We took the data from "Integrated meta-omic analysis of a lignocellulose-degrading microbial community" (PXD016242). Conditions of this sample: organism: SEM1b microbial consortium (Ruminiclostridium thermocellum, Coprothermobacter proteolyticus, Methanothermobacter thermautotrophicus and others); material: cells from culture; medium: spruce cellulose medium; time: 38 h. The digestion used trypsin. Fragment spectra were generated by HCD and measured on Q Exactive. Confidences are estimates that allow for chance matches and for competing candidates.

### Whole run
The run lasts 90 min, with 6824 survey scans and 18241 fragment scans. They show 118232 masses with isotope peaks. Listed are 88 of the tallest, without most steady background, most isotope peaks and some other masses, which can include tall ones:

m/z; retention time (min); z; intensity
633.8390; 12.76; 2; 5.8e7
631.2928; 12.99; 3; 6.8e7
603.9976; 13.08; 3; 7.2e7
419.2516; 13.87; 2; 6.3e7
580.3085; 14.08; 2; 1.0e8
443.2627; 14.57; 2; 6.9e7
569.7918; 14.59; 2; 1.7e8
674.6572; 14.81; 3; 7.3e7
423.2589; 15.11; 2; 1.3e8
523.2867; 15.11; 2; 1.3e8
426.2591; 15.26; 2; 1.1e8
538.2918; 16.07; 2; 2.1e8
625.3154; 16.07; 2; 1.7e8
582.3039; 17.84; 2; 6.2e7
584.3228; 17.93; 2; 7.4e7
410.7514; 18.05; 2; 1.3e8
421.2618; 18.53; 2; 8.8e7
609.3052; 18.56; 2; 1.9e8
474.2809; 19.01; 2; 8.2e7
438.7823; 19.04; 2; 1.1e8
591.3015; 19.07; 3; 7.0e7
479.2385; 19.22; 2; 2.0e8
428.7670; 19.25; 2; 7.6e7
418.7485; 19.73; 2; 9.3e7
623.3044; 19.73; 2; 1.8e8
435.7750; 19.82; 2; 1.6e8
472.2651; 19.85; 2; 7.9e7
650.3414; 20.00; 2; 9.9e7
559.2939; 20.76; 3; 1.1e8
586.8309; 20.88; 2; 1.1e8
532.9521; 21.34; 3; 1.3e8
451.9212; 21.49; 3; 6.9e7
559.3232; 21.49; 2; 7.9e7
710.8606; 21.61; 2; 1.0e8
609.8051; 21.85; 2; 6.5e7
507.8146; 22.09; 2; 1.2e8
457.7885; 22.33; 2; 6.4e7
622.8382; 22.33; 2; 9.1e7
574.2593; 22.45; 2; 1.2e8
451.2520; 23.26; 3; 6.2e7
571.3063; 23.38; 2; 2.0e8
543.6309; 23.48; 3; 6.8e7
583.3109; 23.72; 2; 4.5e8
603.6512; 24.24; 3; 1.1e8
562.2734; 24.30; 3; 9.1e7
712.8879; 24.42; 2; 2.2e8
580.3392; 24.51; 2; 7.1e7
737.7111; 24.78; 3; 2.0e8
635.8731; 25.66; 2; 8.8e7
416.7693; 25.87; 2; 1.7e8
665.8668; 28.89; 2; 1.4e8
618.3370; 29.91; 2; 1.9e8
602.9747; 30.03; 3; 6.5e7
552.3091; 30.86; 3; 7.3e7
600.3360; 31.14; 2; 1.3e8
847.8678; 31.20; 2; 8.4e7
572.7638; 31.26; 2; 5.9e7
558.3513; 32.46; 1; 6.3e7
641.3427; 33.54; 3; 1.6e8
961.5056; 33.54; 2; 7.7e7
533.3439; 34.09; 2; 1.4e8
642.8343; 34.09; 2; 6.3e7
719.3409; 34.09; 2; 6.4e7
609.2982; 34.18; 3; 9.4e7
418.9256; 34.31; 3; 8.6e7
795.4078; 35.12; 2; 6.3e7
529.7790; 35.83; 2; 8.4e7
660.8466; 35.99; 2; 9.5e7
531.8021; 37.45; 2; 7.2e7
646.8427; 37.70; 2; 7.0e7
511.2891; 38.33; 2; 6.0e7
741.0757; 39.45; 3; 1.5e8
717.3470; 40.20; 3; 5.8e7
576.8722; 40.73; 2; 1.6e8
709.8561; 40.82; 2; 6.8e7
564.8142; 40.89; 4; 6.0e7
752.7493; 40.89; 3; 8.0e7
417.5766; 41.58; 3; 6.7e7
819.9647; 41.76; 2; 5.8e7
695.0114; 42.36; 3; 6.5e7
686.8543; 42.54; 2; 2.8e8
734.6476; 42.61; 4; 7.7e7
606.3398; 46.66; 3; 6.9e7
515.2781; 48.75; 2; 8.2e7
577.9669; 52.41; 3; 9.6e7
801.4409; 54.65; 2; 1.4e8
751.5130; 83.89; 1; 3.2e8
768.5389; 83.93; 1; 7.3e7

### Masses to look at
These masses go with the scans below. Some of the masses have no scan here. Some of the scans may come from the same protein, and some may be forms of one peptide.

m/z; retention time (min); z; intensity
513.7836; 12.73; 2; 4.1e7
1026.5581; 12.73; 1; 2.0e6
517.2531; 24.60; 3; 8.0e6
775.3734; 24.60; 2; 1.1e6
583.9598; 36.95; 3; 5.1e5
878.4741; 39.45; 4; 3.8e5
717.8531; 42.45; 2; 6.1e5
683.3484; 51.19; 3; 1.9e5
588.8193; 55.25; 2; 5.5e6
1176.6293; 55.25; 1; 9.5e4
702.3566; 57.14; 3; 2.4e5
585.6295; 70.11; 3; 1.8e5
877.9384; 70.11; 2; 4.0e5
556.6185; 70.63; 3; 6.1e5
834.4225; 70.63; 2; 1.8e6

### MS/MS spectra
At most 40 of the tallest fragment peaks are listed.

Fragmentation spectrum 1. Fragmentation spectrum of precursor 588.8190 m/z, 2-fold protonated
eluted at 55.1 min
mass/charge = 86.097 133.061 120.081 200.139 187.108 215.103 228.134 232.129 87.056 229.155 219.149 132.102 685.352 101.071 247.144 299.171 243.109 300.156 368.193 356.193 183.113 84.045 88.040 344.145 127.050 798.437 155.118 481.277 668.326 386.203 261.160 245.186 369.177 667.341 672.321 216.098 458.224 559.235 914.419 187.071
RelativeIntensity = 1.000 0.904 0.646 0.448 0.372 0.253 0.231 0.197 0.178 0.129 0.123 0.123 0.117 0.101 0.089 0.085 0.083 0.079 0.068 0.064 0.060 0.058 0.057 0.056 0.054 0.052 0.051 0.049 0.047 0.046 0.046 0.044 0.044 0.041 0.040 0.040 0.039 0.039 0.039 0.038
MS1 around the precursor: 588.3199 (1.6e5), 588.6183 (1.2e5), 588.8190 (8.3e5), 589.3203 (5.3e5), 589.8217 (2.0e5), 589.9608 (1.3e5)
Proposed peptide: NIASLGEIFVN (99%)
From: Phosphoglycerate kinase (pgk, B5Y8I0, Coprothermobacter proteolyticus)
Matched peaks:
84.045,imm E-H2O
86.097,imm L/I
87.056,a1
120.081,imm F
133.061,y1
187.071,int GE
200.139,a2
215.103,y2-NH3
219.149,int FV-CO
228.134,b2
232.129,y2
247.144,int FV
261.160,int IF
299.171,b3
300.156,int LGE
368.193,b4-H2O
369.177,b4-NH3
386.203,b4
481.277,b5-H2O
667.341,b7-H2O
668.326,b7-NH3
685.352,b7
798.437,b8

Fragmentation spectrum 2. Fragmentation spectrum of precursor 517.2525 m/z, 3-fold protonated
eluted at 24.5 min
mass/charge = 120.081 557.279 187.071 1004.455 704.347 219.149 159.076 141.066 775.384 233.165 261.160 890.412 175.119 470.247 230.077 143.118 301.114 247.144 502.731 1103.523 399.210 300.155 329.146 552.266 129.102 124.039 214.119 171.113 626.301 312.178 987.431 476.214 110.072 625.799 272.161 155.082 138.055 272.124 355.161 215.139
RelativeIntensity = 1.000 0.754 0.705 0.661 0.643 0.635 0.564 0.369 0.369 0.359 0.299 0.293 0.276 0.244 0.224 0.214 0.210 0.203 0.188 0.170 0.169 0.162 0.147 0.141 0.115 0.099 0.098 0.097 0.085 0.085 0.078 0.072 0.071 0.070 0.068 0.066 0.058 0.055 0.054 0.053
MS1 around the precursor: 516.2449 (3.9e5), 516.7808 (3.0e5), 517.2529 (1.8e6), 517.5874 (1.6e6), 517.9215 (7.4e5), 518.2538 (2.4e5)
Proposed peptide: GEIFVNDAFSASHR (99%)
From: Phosphoglycerate kinase (pgk, B5Y8I0, Coprothermobacter proteolyticus)
Matched peaks:
110.072,imm H
120.081,imm F
159.076,a2
175.119,y1
187.071,b2
214.119,int VN
219.149,int FV-CO
230.077,int ND
233.165,int IF-CO
247.144,int FV
261.160,int IF
272.161,a3
300.155,b3
301.114,int NDA
312.178,y2
329.146,int VND
399.210,y3
470.247,y4
476.214,int FVND
502.731,y9 2+
552.266,y10 2+
557.279,y5
625.799,y11 2+
626.301,y11 2+ isotope
704.347,y6
775.384,y7
890.412,y8
987.431,y9-NH3
1004.455,y9
1103.523,y10

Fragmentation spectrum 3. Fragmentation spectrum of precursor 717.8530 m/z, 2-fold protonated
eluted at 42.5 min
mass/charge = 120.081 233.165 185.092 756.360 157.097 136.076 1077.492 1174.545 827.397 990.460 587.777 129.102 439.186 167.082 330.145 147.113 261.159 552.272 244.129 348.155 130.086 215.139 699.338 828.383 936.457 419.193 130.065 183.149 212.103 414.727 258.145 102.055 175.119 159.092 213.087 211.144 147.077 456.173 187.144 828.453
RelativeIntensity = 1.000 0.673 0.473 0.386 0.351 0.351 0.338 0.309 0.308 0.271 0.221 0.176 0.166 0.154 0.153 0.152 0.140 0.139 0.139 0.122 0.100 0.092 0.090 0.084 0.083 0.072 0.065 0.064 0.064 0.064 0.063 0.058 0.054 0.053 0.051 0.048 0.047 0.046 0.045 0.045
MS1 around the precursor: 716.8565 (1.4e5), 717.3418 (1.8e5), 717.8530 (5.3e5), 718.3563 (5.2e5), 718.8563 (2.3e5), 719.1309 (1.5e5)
Proposed peptide: FLPSYAGFLM[Dioxidation]EK (90%)
From: Phosphoglycerate kinase (pgk, B5Y8I0, Coprothermobacter proteolyticus)
Matched peaks:
102.055,imm E
120.081,imm F
129.102,y1-H2O
130.086,y1-NH3
136.076,imm Y
147.113,y1
157.097,int PS-CO
167.082,int PS-H2O
183.149,int LP-CO
185.092,int PS
211.144,int LP
233.165,a2
258.145,y2-H2O
261.159,b2
330.145,int PSY-H2O
348.155,int PSY
419.193,int PSYA
439.186,y3
552.272,y4
587.777,y10 2+
699.338,y5
756.360,y6
827.397,y7
990.460,y8
1077.492,y9
1174.545,y10

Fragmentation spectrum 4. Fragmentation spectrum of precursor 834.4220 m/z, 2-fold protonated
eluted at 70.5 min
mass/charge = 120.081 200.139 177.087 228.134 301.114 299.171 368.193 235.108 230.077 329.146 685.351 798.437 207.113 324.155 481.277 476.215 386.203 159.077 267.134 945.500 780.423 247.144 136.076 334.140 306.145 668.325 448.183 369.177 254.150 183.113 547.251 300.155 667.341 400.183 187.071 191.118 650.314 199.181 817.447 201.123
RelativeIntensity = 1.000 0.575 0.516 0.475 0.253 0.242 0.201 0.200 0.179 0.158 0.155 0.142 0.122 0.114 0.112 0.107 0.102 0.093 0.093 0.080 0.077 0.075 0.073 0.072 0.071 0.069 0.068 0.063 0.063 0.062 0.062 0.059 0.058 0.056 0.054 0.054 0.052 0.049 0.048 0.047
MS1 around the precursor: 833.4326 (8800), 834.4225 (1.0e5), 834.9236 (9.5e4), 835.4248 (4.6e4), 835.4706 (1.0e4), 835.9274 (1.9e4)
Compared with scan 1, the neutral mass is about 491.21 Da heavier. Recurring here: that scan's b2, b3, b4, b7 and b8.
Proposed peptide: NIASLGEIFVNDAFSA (99%)
From: Phosphoglycerate kinase (pgk, B5Y8I0, Coprothermobacter proteolyticus)
Matched peaks:
120.081,imm F
159.077,y2-H2O
177.087,y2
183.113,int SL-H2O
187.071,int GE
200.139,a2
201.123,int SL
207.113,int FS-CO
228.134,b2
230.077,int ND
235.108,int FS
247.144,int FV
299.171,b3
300.155,int LGE
301.114,int NDA
306.145,y3-H2O
324.155,y3
329.146,int VND
334.140,int DAF
368.193,b4-H2O
369.177,b4-NH3
386.203,b4
400.183,int VNDA
448.183,int NDAF
476.215,int FVND
481.277,b5-H2O
667.341,b7-H2O
668.325,b7-NH3
685.351,b7
780.423,b8-H2O
798.437,b8
945.500,b9

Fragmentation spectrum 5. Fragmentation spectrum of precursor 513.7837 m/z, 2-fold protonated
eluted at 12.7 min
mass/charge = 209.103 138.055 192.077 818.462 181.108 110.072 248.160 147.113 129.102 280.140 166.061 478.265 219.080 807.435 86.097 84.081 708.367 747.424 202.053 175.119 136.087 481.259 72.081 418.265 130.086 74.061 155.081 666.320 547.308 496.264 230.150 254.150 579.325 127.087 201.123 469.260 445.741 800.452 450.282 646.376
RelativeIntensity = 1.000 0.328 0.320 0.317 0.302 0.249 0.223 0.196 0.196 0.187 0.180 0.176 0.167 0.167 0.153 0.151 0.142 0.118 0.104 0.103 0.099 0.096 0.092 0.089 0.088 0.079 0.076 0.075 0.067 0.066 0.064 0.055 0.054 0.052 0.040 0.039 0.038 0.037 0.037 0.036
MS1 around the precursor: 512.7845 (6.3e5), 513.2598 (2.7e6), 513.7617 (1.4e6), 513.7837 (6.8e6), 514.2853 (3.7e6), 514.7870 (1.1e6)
Proposed peptide: AHATVEGITK (99%)
From: Phosphoglycerate kinase (pgk, B5Y8I0, Coprothermobacter proteolyticus)
Matched peaks:
72.081,imm V
74.061,imm T
84.081,imm K-NH3
86.097,imm L/I
110.072,imm H
129.102,y1-H2O
130.086,y1-NH3
147.113,y1
181.108,a2
201.123,int TV
209.103,b2
230.150,y2-H2O
248.160,y2
280.140,b3
418.265,y4
469.260,y9-H2O 2+
478.265,y9 2+
547.308,y5
646.376,y6
666.320,b7
747.424,y7
800.452,y8-H2O
818.462,y8

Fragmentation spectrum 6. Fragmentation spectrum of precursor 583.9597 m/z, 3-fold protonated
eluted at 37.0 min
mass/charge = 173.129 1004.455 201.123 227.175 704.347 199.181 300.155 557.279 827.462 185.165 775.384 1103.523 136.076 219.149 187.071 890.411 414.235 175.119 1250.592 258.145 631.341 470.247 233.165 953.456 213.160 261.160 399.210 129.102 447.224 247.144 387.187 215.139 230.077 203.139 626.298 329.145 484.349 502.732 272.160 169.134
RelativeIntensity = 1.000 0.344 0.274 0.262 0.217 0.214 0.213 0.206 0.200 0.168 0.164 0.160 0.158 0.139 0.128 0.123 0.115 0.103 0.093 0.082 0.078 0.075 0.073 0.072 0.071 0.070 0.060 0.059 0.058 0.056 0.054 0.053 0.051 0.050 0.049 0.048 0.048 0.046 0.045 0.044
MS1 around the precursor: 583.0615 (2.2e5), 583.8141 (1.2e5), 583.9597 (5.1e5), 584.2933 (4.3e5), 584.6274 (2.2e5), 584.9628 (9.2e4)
Against scan 2, this peptide measures about 200.12 Da heavier. Recurring here: scan 2's y4, y5, y6, y7, y8, y9, y9 2+ and y10. Shifted by that mass: that scan's b2 to 387.187 (b4 here).
Proposed peptide: SLGEIFVNDAFSASHR (99%)
From: Phosphoglycerate kinase (pgk, B5Y8I0, Coprothermobacter proteolyticus)
Matched peaks:
173.129,a2
175.119,y1
187.071,int GE
201.123,b2
219.149,int FV-CO
230.077,int ND
233.165,int IF-CO
247.144,int FV
258.145,b3
261.160,int IF
300.155,int LGE
329.145,int VND
387.187,b4
399.210,y3
447.224,int GEIF
470.247,y4
502.732,y9 2+
557.279,y5
704.347,y6
775.384,y7
890.411,y8
1004.455,y9
1103.523,y10
1250.592,y11

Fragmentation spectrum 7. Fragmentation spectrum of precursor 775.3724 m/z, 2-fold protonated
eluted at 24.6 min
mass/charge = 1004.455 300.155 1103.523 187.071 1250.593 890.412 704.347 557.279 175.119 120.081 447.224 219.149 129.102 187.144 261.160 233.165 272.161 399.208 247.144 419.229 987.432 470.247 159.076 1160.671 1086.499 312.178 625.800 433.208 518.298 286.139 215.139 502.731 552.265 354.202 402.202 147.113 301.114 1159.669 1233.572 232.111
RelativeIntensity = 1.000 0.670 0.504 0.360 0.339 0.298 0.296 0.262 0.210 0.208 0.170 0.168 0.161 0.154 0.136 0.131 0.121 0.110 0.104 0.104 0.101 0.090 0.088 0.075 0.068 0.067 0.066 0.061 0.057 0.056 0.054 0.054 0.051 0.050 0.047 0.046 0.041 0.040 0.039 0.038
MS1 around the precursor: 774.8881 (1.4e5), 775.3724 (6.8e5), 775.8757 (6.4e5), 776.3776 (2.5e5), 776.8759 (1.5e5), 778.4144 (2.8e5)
Same neutral mass as scan 2, at another charge and at about the same time. Recurring here: that scan's y5, y6, y8, y9, y9 2+, y10, y10 2+ and y11 2+.
Proposed peptide: GEIFVNDAFSASHR (99%)
From: Phosphoglycerate kinase (pgk, B5Y8I0, Coprothermobacter proteolyticus)
Matched peaks:
120.081,imm F
159.076,a2
175.119,y1
187.071,b2
219.149,int FV-CO
233.165,int IF-CO
247.144,int FV
261.160,int IF
272.161,a3
300.155,b3
301.114,int NDA
312.178,y2
399.208,y3
419.229,a4
447.224,b4
470.247,y4
502.731,y9 2+
552.265,y10 2+
557.279,y5
625.800,y11 2+
704.347,y6
890.412,y8
987.432,y9-NH3
1004.455,y9
1086.499,y10-NH3
1103.523,y10
1233.572,y11-NH3
1250.593,y11

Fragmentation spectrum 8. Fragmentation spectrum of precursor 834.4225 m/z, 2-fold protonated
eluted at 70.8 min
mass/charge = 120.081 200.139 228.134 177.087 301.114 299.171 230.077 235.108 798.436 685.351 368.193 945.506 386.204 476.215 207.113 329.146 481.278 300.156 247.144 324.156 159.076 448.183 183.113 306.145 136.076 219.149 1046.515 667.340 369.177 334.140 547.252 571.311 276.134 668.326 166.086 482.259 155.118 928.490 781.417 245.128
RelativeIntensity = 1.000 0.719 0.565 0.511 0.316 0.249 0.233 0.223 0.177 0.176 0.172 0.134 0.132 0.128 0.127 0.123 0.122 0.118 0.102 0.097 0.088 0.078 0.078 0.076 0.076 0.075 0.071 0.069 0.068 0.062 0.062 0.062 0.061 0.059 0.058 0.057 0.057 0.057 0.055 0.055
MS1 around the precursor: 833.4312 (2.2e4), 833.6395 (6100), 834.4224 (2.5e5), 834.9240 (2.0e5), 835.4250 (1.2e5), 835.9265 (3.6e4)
Same precursor as scan 4 and at about the same time. Recurring here: that scan's b2, b3, b4, b7, b8, b9, y2 and y3.
Proposed peptide: NIASLGEIFVNDAFSA (99%)
From: Phosphoglycerate kinase (pgk, B5Y8I0, Coprothermobacter proteolyticus)
Matched peaks:
120.081,imm F
159.076,y2-H2O
177.087,y2
200.139,a2
207.113,int FS-CO
219.149,int FV-CO
228.134,b2
230.077,int ND
235.108,int FS
247.144,int FV
299.171,b3
300.156,int LGE
301.114,int NDA
306.145,y3-H2O
324.156,y3
329.146,int VND
334.140,int DAF
368.193,b4-H2O
369.177,b4-NH3
386.204,b4
448.183,int NDAF
476.215,int FVND
481.278,b5-H2O
482.259,b5-NH3
667.340,b7-H2O
668.326,b7-NH3
685.351,b7
781.417,b8-NH3
798.436,b8
945.506,b9

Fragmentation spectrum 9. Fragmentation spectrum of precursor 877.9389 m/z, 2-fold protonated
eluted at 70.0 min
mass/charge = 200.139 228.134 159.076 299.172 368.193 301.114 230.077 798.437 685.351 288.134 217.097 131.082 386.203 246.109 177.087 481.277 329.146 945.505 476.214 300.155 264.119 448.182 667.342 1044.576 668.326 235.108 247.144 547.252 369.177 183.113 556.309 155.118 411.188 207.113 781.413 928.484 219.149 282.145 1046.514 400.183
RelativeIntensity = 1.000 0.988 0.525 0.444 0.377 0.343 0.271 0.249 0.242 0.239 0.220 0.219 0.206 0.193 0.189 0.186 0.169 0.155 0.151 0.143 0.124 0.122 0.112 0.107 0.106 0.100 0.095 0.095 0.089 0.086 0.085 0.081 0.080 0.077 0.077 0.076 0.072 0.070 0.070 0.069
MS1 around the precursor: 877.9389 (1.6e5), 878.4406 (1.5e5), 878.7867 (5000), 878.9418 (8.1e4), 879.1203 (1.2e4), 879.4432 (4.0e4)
Relative to scan 8, the neutral mass is about 87.03 Da heavier. Recurring here: that scan's b2, b3, b4, b7, b8 and b9. Moved by the same mass: that scan's y2 to 264.119 (y3 here), y3 to 411.188 (y4 here).
Proposed peptide: NIASLGEIFVNDAFSAS (99%)
From: Phosphoglycerate kinase (pgk, B5Y8I0, Coprothermobacter proteolyticus)
Matched peaks:
159.076,y2-H2O
177.087,y2
200.139,a2
207.113,int FS-CO
217.097,int FS-H2O
219.149,int FV-CO
228.134,b2
230.077,int ND
235.108,int FS
246.109,y3-H2O
247.144,int FV
264.119,y3
282.145,b3-NH3
299.172,b3
300.155,int LGE
301.114,int NDA
329.146,int VND
368.193,b4-H2O
369.177,b4-NH3
386.203,b4
400.183,int VNDA
411.188,y4
448.182,int NDAF
476.214,int FVND
481.277,b5-H2O
556.309,b6
667.342,b7-H2O
668.326,b7-NH3
685.351,b7
781.413,b8-NH3
798.437,b8
928.484,b9-NH3
945.505,b9
1044.576,b10

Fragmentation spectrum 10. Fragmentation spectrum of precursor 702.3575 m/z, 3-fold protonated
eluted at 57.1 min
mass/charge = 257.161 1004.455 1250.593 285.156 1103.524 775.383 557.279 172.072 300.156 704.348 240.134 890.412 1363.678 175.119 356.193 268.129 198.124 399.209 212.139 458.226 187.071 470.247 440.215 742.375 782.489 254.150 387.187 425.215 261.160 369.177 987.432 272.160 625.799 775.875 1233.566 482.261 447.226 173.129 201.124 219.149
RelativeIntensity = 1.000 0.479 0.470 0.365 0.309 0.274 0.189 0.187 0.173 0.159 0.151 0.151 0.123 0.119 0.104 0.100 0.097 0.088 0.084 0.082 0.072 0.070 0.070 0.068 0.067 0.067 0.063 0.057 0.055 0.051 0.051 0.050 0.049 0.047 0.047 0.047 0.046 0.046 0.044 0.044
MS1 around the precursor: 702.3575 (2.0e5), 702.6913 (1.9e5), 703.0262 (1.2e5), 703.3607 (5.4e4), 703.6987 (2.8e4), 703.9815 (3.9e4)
Compared with scan 6, the neutral mass is about 355.19 Da heavier. Shared peaks include that scan's y4, y5, y6, y7, y8, y9, y10 and y11. Shifted by that mass: that scan's b4 to 742.375 (b7 here).
Proposed peptide: [Carbamidomethyl]-NIASLGEIFVNDAFSASHR (90%)
From: Phosphoglycerate kinase (pgk, B5Y8I0, Coprothermobacter proteolyticus)
Matched peaks:
172.072,b1
173.129,int SL-CO
175.119,y1
187.071,int GE
201.124,int SL
254.150,int IAS-H2O
257.161,a2
261.160,int IF
268.129,b2-NH3
272.160,int IAS
285.156,b2
300.156,int LGE
356.193,b3
387.187,int SLGE
399.209,y3
425.215,b4-H2O
447.226,int GEIF
470.247,y4
557.279,y5
625.799,y11 2+
704.348,y6
742.375,b7
775.383,y7
890.412,y8
987.432,y9-NH3
1004.455,y9
1103.524,y10
1233.566,y11-NH3
1250.593,y11
1363.678,y12

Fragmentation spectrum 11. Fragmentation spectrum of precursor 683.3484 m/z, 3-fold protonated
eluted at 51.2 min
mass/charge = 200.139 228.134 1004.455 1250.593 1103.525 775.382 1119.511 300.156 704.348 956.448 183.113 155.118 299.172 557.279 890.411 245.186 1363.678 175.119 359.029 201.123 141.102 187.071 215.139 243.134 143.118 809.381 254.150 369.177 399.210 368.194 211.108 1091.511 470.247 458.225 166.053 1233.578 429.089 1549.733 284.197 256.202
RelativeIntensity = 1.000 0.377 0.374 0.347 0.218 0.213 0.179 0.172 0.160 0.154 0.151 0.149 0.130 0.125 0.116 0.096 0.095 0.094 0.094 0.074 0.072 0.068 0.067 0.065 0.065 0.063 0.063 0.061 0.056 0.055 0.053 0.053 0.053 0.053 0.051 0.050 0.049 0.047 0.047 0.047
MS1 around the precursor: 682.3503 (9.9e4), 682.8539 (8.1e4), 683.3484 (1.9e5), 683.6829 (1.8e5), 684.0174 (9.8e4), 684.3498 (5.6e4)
Against scan 10, this peptide measures about 57.03 Da lighter. Shared peaks include scan 10's y5, y6, y7, y8, y9, y10, y11 and y12. Shifted by that mass: that scan's b2 to 228.134, b3 to 299.172.
Proposed peptide: NIASLGEIFVNDAFSASHR (99%)
From: Phosphoglycerate kinase (pgk, B5Y8I0, Coprothermobacter proteolyticus)
Matched peaks:
175.119,y1
183.113,int SL-H2O
187.071,int GE
200.139,a2
201.123,int SL
211.108,b2-NH3
215.139,int EI-CO
228.134,b2
243.134,int EI
299.172,b3
300.156,int LGE
368.194,b4-H2O
369.177,b4-NH3
399.210,y3
470.247,y4
557.279,y5
704.348,y6
775.382,y7
890.411,y8
1004.455,y9
1103.525,y10
1250.593,y11
1363.678,y12
1549.733,y14

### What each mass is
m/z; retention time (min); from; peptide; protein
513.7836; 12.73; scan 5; AHATVEGITK; pgk
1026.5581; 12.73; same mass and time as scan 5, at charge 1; AHATVEGITK; pgk
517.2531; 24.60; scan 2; GEIFVNDAFSASHR; pgk
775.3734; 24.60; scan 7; GEIFVNDAFSASHR; pgk
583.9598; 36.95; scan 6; SLGEIFVNDAFSASHR; pgk
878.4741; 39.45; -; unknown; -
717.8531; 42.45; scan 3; FLPSYAGFLM[Dioxidation]EK; pgk
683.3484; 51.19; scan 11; NIASLGEIFVNDAFSASHR; pgk
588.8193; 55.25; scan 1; NIASLGEIFVN; pgk
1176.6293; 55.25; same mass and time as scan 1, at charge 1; NIASLGEIFVN; pgk
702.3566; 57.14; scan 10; [Carbamidomethyl]-NIASLGEIFVNDAFSASHR; pgk
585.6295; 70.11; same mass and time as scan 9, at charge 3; NIASLGEIFVNDAFSAS; pgk
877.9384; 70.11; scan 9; NIASLGEIFVNDAFSAS; pgk
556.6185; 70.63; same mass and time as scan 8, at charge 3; NIASLGEIFVNDAFSA; pgk
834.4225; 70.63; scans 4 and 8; NIASLGEIFVNDAFSA; pgk

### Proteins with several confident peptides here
- Scans 1, 2, 3, 4, 5, 6, 7, 8, 9, 10 and 11: 8 peptides of Phosphoglycerate kinase (pgk, B5Y8I0, Coprothermobacter proteolyticus). These scans cover residues 134-174 of its 393 residues.